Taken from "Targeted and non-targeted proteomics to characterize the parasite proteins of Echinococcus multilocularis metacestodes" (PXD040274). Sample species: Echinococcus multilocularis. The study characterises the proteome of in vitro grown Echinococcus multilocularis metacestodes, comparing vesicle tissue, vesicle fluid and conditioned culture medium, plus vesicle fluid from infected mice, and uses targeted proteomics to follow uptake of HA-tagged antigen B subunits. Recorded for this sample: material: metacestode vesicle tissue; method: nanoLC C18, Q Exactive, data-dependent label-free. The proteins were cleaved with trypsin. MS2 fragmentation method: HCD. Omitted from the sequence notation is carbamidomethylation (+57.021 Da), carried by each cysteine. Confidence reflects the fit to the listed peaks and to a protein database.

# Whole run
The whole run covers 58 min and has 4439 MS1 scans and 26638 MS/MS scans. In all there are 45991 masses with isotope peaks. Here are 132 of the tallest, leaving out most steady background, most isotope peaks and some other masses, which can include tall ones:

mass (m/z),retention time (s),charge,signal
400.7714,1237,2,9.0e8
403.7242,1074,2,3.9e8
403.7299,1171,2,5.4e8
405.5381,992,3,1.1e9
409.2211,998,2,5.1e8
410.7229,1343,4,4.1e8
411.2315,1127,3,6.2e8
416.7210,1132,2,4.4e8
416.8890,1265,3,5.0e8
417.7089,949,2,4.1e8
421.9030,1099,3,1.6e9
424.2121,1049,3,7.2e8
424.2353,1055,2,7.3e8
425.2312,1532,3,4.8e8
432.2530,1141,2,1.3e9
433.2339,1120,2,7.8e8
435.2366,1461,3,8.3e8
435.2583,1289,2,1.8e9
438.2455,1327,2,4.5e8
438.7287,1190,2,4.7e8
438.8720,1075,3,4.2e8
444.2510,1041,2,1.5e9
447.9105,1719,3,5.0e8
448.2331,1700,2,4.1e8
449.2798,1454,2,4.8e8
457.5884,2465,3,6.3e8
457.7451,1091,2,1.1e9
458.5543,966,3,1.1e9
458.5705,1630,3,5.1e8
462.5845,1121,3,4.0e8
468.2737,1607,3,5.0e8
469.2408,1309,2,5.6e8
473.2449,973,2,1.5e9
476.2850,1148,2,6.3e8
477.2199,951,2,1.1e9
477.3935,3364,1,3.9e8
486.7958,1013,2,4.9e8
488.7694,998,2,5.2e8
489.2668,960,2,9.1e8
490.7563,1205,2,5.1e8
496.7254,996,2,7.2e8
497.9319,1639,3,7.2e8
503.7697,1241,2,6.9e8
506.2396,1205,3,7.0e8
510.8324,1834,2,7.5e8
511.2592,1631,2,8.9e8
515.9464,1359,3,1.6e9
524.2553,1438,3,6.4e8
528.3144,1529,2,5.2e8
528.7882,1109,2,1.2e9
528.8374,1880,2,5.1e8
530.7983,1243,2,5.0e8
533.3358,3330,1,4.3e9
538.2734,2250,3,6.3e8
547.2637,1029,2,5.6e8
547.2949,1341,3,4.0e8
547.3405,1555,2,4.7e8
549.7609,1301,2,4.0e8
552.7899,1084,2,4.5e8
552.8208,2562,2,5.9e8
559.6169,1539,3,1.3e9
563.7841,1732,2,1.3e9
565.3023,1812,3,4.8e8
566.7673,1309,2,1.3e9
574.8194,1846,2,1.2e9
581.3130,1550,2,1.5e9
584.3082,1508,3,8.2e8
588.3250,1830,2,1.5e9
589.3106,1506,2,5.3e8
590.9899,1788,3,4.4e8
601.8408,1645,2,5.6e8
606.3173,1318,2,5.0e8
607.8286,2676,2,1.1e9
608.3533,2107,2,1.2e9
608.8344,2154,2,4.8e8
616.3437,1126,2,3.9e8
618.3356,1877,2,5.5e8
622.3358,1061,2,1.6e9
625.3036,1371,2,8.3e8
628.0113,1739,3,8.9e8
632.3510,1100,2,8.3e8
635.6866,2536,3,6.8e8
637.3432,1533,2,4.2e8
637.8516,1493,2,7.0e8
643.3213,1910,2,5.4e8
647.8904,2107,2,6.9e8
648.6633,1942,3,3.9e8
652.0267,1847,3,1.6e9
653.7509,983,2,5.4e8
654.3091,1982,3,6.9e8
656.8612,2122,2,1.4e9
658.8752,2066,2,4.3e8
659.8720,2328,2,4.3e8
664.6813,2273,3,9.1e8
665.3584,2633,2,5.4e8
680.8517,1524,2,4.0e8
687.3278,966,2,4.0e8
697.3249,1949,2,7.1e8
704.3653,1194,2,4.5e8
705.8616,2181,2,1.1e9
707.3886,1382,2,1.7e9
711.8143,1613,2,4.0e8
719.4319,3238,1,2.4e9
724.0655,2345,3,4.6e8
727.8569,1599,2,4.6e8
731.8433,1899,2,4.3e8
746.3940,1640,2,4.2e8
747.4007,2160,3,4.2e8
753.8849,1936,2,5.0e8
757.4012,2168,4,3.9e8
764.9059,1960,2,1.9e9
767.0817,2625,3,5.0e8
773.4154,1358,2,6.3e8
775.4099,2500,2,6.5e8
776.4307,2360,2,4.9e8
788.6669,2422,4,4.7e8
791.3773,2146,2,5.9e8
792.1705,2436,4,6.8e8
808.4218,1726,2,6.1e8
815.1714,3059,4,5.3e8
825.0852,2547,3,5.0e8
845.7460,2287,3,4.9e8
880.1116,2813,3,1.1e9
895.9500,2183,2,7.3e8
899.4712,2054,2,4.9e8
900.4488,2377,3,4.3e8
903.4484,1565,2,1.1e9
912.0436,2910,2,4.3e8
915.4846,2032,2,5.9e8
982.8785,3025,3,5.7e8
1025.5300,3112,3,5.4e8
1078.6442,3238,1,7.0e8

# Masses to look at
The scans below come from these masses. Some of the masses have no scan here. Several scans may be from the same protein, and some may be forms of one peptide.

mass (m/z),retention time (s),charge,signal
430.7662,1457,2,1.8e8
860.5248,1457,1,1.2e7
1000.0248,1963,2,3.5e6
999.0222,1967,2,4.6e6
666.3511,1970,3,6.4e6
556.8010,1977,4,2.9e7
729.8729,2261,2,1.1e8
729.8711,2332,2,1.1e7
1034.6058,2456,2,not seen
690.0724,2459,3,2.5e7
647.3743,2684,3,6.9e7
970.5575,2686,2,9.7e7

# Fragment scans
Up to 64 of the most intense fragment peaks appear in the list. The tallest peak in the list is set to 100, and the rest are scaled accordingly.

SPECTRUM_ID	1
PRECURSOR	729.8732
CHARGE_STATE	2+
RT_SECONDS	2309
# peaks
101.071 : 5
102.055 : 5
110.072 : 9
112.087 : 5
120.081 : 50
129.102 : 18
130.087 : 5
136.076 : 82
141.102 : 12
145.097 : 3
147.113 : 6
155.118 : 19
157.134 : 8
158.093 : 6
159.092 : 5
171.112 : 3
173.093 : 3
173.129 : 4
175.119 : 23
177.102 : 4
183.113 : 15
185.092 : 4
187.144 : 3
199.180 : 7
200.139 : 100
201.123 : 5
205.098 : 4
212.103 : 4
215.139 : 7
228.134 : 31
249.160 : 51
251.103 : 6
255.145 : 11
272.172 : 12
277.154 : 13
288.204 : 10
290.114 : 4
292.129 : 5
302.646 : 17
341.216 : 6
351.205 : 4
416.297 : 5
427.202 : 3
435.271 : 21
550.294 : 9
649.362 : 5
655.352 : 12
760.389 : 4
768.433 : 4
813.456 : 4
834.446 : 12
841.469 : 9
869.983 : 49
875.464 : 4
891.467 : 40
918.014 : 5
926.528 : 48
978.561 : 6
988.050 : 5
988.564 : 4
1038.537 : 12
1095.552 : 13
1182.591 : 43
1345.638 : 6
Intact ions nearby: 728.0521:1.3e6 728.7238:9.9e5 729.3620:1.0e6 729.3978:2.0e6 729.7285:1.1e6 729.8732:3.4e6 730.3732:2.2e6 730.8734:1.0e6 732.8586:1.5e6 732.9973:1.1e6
Candidates, best first:
1. IYSGFGGQVDFLR | 99%
Annotation: 175.119 (y1), 288.204 (y2), 435.271 (y3), 550.294 (y4), 649.362 (y5), 834.446 (y7), 891.467 (y8), 1038.537 (y9), 1095.552 (y10), 1182.591 (y11), 1345.638 (y12), 277.154 (b2), 158.093 (y1-NH3), 760.389 (y6-NH3), 249.160 (a2), 177.102 (int GF-CO), 200.139 (int QV-CO), 205.098 (int GF), 228.134 (int QV), 251.103 (int YS), 292.129 (int SGF), 101.071 (imm(Q)), 112.087 (imm(R-NH3)), 120.081 (imm(F)), 136.076 (imm(Y))

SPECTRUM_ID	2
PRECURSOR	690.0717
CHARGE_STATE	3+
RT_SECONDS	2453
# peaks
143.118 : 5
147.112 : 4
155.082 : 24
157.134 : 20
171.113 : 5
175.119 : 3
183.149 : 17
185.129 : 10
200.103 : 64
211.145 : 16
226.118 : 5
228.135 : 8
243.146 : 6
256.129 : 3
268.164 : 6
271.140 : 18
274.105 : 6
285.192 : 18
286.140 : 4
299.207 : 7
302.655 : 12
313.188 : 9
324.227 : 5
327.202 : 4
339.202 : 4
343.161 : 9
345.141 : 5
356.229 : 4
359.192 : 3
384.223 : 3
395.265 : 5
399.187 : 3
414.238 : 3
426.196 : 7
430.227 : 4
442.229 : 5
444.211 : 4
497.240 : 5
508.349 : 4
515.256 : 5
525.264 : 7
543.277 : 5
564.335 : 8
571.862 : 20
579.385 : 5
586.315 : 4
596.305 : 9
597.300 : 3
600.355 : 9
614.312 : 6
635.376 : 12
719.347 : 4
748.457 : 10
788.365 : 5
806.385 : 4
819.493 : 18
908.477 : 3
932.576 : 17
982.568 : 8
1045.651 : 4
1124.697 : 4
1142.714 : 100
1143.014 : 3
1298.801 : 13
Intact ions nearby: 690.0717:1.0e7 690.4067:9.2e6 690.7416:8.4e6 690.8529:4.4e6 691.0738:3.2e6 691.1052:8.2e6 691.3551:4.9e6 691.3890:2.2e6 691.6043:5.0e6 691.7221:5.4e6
Candidates, best first:
1. GAAIATDGLGVPIIALASTTKK | 99%
Annotation: 147.112 (y1), 564.335 (y5), 635.376 (y6), 748.457 (y7), 819.493 (y8), 932.576 (y9), 1045.651 (y10), 1142.714 (y11), 571.862 (y11²⁺), 1298.801 (y13), 200.103 (b3), 313.188 (b4), 384.223 (b5), 1124.697 (y11-H2O), 908.477 (b11-H2O), 285.192 (a4), 356.229 (a5), 143.118 (int GL-CO), 157.134 (int AI-CO), 171.113 (int GL), 183.149 (int PI-CO), 185.129 (int AI), 211.145 (int PI), 228.135 (int GLG), 274.105 (int TDG), 286.140 (int DGL), 324.227 (int PII), 327.202 (int AAIA), 343.161 (int DGLG), 345.141 (int ATDG), 395.265 (int PIIA), 508.349 (int PIIAL), 579.385 (int PIIALA)

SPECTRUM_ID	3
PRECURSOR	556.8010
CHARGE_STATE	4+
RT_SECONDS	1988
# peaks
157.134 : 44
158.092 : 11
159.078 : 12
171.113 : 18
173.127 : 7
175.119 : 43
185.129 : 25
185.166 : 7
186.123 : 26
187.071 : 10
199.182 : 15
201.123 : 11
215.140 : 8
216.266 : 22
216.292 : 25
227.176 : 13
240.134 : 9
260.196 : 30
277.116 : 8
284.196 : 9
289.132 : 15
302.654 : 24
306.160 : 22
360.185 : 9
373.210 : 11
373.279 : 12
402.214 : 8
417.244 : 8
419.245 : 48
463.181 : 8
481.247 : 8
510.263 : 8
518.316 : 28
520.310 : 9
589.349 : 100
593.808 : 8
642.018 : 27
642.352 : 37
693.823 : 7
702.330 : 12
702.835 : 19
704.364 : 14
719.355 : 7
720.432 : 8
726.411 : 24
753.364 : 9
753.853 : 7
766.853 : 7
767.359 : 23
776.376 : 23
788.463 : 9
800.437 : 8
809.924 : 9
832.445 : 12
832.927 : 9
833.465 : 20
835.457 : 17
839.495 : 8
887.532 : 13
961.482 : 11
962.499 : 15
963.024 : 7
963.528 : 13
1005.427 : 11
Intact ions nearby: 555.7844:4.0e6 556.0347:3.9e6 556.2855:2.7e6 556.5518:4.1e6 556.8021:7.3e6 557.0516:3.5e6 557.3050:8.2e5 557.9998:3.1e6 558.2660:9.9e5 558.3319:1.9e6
Candidates, best first:
1. IADPAHREQLEKDAFEILK picked at isotope +1 | 70%
Annotation: 260.196 (y2), 373.279 (y3), 720.432 (y6), 835.457 (y7), 642.018 (y16³⁺), 185.129 (b2), 157.134 (a2), 642.352 (y16³⁺ iso1)

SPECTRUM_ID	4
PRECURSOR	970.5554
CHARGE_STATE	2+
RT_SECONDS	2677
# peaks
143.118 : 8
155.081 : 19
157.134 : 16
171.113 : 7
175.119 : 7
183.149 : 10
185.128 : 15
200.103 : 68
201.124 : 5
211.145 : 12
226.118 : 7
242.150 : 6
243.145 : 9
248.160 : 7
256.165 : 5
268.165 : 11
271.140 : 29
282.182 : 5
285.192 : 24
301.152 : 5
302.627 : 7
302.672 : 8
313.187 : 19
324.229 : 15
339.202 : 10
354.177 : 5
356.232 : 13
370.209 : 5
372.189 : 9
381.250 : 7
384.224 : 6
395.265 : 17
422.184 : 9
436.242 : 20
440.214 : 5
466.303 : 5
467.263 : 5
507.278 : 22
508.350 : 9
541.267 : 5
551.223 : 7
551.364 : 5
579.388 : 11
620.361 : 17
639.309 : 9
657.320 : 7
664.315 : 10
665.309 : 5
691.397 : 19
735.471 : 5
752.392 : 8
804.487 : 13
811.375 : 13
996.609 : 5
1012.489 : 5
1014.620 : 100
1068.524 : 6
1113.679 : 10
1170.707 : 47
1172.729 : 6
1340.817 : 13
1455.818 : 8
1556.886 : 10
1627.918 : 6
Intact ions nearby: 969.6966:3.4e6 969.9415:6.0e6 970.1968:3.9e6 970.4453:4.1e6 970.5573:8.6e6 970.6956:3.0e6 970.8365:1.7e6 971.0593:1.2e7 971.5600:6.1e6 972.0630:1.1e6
Relative to scan 2, this peptide measures about 128.10 Da lighter. The peaks in common include that scan's b3, b4 and b5. Shifted by that mass: scan 2's y5 to 436.242 (y4 here), y6 to 507.278 (y5 here), y7 to 620.361 (y6 here), y8 to 691.397 (y7 here), y9 to 804.487 (y8 here).
Candidates, best first:
1. GAAIATDGLGVPIIALASTTK | 99%
Annotation: 248.160 (y2), 436.242 (y4), 507.278 (y5), 620.361 (y6), 691.397 (y7), 804.487 (y8), 1014.620 (y10), 1113.679 (y11), 1170.707 (y12), 1340.817 (y14), 1556.886 (y16), 1627.918 (y17), 200.103 (b3), 313.187 (b4), 384.224 (b5), 657.320 (b8), 996.609 (y10-H2O), 467.263 (b6-H2O), 639.309 (b8-H2O), 752.392 (b9-H2O), 285.192 (a4), 157.134 (int AI-CO), 183.149 (int PI-CO), 185.128 (int AI), 211.145 (int PI), 256.165 (int AAI), 324.229 (int PII), 395.265 (int PIIA), 508.350 (int PIIAL), 579.388 (int PIIALA)
Probable second peptide in the scan: GIANTVALYDIDEDRCNGEVMDLDQGSLFLESCR/4 at m/z 969.69, with 171.113 (b2), 175.119 (y1), 242.150 (b3), 422.184 (y3), 551.223 (y4), 811.375 (y6)

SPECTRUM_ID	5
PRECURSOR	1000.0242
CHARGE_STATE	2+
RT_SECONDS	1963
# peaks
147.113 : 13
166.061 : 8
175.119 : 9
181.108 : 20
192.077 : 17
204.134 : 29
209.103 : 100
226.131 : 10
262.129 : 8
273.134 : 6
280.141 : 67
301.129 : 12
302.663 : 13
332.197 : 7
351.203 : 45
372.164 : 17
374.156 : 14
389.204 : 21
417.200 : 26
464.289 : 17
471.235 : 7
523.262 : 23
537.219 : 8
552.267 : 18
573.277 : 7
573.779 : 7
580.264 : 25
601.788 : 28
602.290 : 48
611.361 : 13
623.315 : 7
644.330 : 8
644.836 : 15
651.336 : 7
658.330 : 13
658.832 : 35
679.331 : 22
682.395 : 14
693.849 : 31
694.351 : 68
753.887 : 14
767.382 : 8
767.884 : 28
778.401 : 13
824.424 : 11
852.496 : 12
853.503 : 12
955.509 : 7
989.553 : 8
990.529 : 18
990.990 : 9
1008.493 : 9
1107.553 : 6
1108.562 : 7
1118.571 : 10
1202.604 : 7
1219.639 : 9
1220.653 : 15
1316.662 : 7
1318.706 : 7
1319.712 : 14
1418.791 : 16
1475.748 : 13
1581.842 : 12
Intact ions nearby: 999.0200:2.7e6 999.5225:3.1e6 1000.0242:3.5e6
Candidates, best first:
1. AHAHYVVTEHGIAFLFGK picked at isotope +2 | 99%
Annotation: 147.113 (y1), 204.134 (y2), 351.203 (y3), 464.289 (y4), 611.361 (y5), 682.395 (y6), 852.496 (y8), 989.553 (y9), 1219.639 (y11), 1318.706 (y12), 209.103 (b2), 280.141 (b3), 417.200 (b4), 580.264 (b5), 679.331 (b6), 778.401 (b7), 1008.493 (b9), 573.277 (b10²⁺), 601.788 (b11²⁺), 658.330 (b12²⁺), 693.849 (b13²⁺), 767.382 (b14²⁺), 262.129 (b3-H2O), 181.108 (a2), 389.204 (a4), 552.267 (a5), 651.336 (a6), 273.134 (int HY-CO), 301.129 (int HY), 332.197 (int IAF), 372.164 (int AHY), 471.235 (int AHYV), 573.779 (b10²⁺ iso1), 602.290 (b11²⁺ iso1), 658.832 (b12²⁺ iso1), 694.351 (b13²⁺ iso1), 767.884 (b14²⁺ iso1), 853.503 (y8 iso1), 1220.653 (y11 iso1), 1319.712 (y12 iso1)

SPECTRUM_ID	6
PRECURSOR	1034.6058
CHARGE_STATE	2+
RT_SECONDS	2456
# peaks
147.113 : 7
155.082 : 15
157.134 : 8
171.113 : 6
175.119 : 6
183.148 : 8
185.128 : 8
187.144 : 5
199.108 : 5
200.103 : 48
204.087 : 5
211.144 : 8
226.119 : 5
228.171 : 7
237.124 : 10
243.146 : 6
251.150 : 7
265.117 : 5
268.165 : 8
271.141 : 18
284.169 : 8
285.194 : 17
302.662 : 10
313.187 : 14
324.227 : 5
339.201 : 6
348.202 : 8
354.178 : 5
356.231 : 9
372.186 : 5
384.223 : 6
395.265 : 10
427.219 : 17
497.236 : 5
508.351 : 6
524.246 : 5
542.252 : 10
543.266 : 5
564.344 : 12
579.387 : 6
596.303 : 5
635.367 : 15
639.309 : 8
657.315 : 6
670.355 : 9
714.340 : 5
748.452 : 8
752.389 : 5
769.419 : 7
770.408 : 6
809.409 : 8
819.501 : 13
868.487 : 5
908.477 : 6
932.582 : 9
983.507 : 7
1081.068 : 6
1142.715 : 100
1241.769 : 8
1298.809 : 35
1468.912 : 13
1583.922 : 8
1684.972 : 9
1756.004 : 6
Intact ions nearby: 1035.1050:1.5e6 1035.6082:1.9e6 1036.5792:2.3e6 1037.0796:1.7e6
The same neutral mass as scan 2, at another charge and at about the same time. Recurring here: that scan's y1, y5, y6, y7, y8, y9, y11 and y13.
Candidates, best first:
1. GAAIATDGLGVPIIALASTTKK | 99%
Annotation: 147.113 (y1), 564.344 (y5), 635.367 (y6), 748.452 (y7), 819.501 (y8), 932.582 (y9), 1142.715 (y11), 1241.769 (y12), 1298.809 (y13), 1468.912 (y15), 1583.922 (y16), 1684.972 (y17), 1756.004 (y18), 200.103 (b3), 313.187 (b4), 384.223 (b5), 657.315 (b8), 770.408 (b9), 639.309 (b8-H2O), 752.389 (b9-H2O), 809.409 (b10-H2O), 908.477 (b11-H2O), 285.194 (a4), 356.231 (a5), 157.134 (int AI-CO), 171.113 (int GL), 183.148 (int PI-CO), 185.128 (int AI), 211.144 (int PI), 324.227 (int PII), 395.265 (int PIIA), 508.351 (int PIIAL), 579.387 (int PIIALA)

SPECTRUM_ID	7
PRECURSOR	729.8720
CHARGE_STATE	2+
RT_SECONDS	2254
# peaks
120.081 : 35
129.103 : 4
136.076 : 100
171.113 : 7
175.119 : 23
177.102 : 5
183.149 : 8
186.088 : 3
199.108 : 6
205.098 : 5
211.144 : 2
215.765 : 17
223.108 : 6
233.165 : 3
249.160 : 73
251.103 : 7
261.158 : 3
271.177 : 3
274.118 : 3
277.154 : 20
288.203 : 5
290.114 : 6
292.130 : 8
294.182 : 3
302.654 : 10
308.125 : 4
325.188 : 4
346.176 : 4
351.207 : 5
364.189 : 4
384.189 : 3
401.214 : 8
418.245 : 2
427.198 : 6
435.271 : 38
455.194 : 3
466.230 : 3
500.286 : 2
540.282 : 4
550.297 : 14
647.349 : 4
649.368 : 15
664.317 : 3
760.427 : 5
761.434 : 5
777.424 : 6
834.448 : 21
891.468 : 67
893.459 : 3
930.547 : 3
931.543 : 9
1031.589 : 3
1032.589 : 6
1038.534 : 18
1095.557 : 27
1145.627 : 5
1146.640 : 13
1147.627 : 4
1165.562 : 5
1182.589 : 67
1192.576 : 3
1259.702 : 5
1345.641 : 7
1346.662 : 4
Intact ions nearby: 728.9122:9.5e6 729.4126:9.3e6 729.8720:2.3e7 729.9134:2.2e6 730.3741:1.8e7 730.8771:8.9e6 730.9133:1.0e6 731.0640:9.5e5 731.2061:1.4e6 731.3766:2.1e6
The same precursor as scan 1. Shared peaks include scan 1's y4, y5, y7, y8, y9, y10, y11 and y12.
Candidates, best first:
1. IYSGFGGQVDFLR | 99%
Annotation: 175.119 (y1), 288.203 (y2), 435.271 (y3), 550.297 (y4), 649.368 (y5), 777.424 (y6), 834.448 (y7), 891.468 (y8), 1038.534 (y9), 1095.557 (y10), 1182.589 (y11), 1345.641 (y12), 277.154 (b2), 364.189 (b3), 271.177 (y2-NH3), 418.245 (y3-NH3), 1165.562 (y11-NH3), 346.176 (b3-H2O), 249.160 (a2), 177.102 (int GF-CO), 186.088 (int GQ), 205.098 (int GF), 223.108 (int YS-CO), 233.165 (int FL-CO), 251.103 (int YS), 261.158 (int FL), 274.118 (int SGF-H2O), 290.114 (int YSG-H2O), 292.130 (int SGF), 308.125 (int YSG), 455.194 (int YSGF), 120.081 (imm(F)), 136.076 (imm(Y))
Probable second peptide in the scan: TPINTGILFVPER/2 at m/z 728.91, with 199.108 (b2), 401.214 (y3), 647.349 (y5), 1031.589 (y9), 1145.627 (y10)

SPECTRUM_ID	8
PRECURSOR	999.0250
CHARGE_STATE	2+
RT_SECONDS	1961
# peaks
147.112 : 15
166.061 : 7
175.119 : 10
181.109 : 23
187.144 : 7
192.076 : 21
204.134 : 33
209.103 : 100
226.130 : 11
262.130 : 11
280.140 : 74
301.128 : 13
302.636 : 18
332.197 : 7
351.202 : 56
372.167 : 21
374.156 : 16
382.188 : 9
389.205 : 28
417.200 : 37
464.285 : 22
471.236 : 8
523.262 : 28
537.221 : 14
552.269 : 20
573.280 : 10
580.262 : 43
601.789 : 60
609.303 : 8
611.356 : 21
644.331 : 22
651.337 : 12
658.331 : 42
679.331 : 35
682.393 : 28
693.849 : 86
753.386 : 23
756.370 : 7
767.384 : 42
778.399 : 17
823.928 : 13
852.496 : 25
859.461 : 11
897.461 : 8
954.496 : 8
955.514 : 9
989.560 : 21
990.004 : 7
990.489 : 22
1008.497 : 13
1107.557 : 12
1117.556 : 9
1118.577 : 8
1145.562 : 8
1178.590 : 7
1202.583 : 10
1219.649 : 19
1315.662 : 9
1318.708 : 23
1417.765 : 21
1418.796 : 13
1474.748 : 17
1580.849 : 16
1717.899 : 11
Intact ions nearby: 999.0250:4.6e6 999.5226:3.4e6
Candidates, best first:
1. AHAHYVVTEHGIAFLFGK | 99%
Annotation: 147.112 (y1), 204.134 (y2), 351.202 (y3), 464.285 (y4), 611.356 (y5), 682.393 (y6), 852.496 (y8), 989.560 (y9), 1219.649 (y11), 1318.708 (y12), 1580.849 (y14), 1717.899 (y15), 859.461 (y15²⁺), 209.103 (b2), 280.140 (b3), 417.200 (b4), 580.262 (b5), 679.331 (b6), 778.399 (b7), 1008.497 (b9), 1145.562 (b10), 573.280 (b10²⁺), 1202.583 (b11), 601.789 (b11²⁺), 1315.662 (b12), 658.331 (b12²⁺), 693.849 (b13²⁺), 767.384 (b14²⁺), 823.928 (b15²⁺), 897.461 (b16²⁺), 954.496 (y17-H2O²⁺), 262.130 (b3-H2O), 990.489 (b9-H2O), 181.109 (a2), 389.205 (a4), 552.269 (a5), 651.337 (a6), 1117.556 (a10), 301.128 (int HY), 332.197 (int IAF), 372.167 (int AHY), 471.236 (int AHYV)

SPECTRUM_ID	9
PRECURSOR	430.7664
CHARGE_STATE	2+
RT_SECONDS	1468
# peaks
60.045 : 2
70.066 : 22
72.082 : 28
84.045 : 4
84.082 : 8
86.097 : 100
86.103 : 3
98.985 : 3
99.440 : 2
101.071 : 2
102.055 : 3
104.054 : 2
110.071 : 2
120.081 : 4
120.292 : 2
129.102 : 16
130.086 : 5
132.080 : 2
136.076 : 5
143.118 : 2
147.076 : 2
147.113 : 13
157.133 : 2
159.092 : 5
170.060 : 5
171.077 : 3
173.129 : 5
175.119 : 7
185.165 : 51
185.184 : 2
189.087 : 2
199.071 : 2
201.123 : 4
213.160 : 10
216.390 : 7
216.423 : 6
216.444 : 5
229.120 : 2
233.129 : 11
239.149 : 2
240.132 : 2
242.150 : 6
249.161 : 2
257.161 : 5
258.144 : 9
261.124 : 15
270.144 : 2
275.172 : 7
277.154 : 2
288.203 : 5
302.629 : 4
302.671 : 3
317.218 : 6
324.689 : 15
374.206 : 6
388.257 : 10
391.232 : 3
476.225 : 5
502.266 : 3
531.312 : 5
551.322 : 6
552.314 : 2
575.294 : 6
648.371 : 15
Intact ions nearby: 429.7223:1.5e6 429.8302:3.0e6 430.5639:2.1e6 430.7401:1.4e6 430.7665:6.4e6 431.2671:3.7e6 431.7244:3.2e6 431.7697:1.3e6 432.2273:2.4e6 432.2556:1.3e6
Candidates, best first:
1. IVPYLQK | 99%
Annotation: 147.113 (y1), 275.172 (y2), 388.257 (y3), 551.322 (y4), 648.371 (y5), 324.689 (y5²⁺), 213.160 (b2), 129.102 (y1-H2O), 130.086 (y1-NH3), 257.161 (y2-H2O), 258.144 (y2-NH3), 185.165 (a2), 233.129 (int PY-CO), 242.150 (int LQ), 249.161 (int YL-CO), 261.124 (int PY), 277.154 (int YL), 374.206 (int PYL), 502.266 (int PYLQ), 70.066 (imm(P)), 72.082 (imm(V)), 84.045 (imm(Q-NH3)), 84.082 (imm(K-NH3)), 86.097 (imm(L/I)), 101.071 (imm(Q)), 136.076 (imm(Y))

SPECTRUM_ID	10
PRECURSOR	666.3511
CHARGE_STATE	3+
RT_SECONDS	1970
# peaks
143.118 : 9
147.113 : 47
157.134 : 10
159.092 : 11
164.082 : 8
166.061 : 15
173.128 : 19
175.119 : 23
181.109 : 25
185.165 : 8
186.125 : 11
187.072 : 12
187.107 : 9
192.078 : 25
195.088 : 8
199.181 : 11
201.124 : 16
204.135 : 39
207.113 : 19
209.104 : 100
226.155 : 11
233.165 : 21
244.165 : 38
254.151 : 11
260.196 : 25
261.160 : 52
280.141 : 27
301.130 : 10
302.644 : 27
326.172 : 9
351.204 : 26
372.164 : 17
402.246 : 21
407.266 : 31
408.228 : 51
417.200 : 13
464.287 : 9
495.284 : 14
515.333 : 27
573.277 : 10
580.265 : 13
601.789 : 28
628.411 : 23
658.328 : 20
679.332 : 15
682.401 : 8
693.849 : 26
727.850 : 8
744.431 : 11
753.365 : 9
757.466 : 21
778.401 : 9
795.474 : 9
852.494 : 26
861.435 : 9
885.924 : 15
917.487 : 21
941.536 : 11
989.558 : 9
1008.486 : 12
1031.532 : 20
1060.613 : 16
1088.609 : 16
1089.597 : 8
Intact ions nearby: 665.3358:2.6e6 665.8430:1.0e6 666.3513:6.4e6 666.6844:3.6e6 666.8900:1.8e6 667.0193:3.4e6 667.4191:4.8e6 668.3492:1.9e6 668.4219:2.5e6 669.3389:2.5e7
Same neutral mass as scan 8, at another charge and at about the same time. The peaks in common include scan 8's b13²⁺, y1, y2, y3, y4, y6, y8 and y9.
Candidates, best first:
1. AHAHYVVTEHGIAFLFGK | 99%
Annotation: 147.113 (y1), 204.135 (y2), 351.204 (y3), 464.287 (y4), 682.401 (y6), 795.474 (y7), 852.494 (y8), 989.558 (y9), 495.284 (y9²⁺), 209.104 (b2), 280.141 (b3), 417.200 (b4), 580.265 (b5), 679.332 (b6), 778.401 (b7), 1008.486 (b9), 573.277 (b10²⁺), 601.789 (b11²⁺), 658.328 (b12²⁺), 693.849 (b13²⁺), 186.125 (y2-H2O), 187.107 (y2-NH3), 861.435 (b8-H2O), 181.109 (a2), 173.128 (int VT-CO), 195.088 (int HG), 201.124 (int VT), 233.165 (int FL-CO), 261.160 (int FL), 301.130 (int HY), 408.228 (int FLF)
Probable second peptide in the scan: EGINCEIINLR/2 at m/z 665.84, with 175.119 (y1), 187.072 (b2), 402.246 (y3), 515.333 (y4), 628.411 (y5), 917.487 (y7), 1031.532 (y8)

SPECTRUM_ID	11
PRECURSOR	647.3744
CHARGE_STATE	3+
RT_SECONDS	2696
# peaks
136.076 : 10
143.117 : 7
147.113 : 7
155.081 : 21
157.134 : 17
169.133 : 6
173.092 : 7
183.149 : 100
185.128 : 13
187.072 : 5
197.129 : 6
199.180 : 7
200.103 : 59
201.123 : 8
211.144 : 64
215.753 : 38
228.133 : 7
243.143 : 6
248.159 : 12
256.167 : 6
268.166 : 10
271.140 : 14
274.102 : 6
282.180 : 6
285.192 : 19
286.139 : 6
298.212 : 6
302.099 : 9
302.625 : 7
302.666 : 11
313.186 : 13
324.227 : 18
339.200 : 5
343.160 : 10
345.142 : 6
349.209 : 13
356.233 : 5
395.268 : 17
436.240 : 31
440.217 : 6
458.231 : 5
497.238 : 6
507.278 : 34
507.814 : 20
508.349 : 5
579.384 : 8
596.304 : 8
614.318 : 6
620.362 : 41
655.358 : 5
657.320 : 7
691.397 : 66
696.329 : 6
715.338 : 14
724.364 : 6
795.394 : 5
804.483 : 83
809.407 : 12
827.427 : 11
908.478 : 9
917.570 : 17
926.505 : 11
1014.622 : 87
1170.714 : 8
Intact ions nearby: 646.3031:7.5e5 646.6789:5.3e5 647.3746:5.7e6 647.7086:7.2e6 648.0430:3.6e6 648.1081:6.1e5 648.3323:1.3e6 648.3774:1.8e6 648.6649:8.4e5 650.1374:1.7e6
The same neutral mass as scan 4, in a different charge state and at about the same time. The peaks in common include scan 4's y2, y4, y5, y6, y7, y8, y10 and y12.
Candidates, best first:
1. GAAIATDGLGVPIIALASTTK | 99%
Annotation: 147.113 (y1), 248.159 (y2), 349.209 (y3), 436.240 (y4), 507.278 (y5), 620.362 (y6), 691.397 (y7), 804.483 (y8), 917.570 (y9), 1014.622 (y10), 507.814 (y10²⁺), 1170.714 (y12), 200.103 (b3), 313.186 (b4), 657.320 (b8), 827.427 (b10), 926.505 (b11), 809.407 (b10-H2O), 908.478 (b11-H2O), 285.192 (a4), 155.081 (int AT-H2O), 157.134 (int AI-CO), 169.133 (int VP-CO), 173.092 (int AT), 183.149 (int PI-CO), 185.128 (int AI), 197.129 (int VP), 211.144 (int PI), 228.133 (int GLG), 256.167 (int AAI), 274.102 (int TDG), 286.139 (int DGL), 298.212 (int IIA), 324.227 (int PII), 343.160 (int DGLG), 345.142 (int ATDG), 395.268 (int PIIA), 508.349 (int PIIAL), 579.384 (int PIIALA)

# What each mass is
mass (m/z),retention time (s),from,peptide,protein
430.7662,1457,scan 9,IVPYLQK,Acetyl coenzyme A hydrolase transferase (A0A068YM40)
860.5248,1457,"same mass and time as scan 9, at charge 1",IVPYLQK,Acetyl coenzyme A hydrolase transferase (A0A068YM40)
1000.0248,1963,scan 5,AHAHYVVTEHGIAFLFGK picked at isotope +2,Acetyl coenzyme A hydrolase transferase (A0A068YM40)
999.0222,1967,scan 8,AHAHYVVTEHGIAFLFGK,Acetyl coenzyme A hydrolase transferase (A0A068YM40)
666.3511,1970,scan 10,AHAHYVVTEHGIAFLFGK,Acetyl coenzyme A hydrolase transferase (A0A068YM40)
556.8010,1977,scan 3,IADPAHREQLEKDAFEILK picked at isotope +1 (uncertain),"Acetyl coenzyme A hydrolase transferase (A0A068YM40), if the peptide is right"
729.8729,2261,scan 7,IYSGFGGQVDFLR,Acetyl coenzyme A hydrolase transferase (A0A068YM40)
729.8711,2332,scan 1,IYSGFGGQVDFLR,Acetyl coenzyme A hydrolase transferase (A0A068YM40)
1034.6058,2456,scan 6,GAAIATDGLGVPIIALASTTKK,Acetyl coenzyme A hydrolase transferase (A0A068YM40)
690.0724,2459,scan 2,GAAIATDGLGVPIIALASTTKK,Acetyl coenzyme A hydrolase transferase (A0A068YM40)
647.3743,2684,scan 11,GAAIATDGLGVPIIALASTTK,Acetyl coenzyme A hydrolase transferase (A0A068YM40)
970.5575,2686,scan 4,GAAIATDGLGVPIIALASTTK,Acetyl coenzyme A hydrolase transferase (A0A068YM40)

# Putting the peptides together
- Scans 1, 2, 4, 5, 6, 7, 8, 9, 10 and 11: 5 peptides of Acetyl coenzyme A hydrolase transferase (EmuJ_001087900, A0A068YM40). These scans cover residues 363-397, 402-408 and 417-434 of its 506 residues. Scan 3 may belong here too.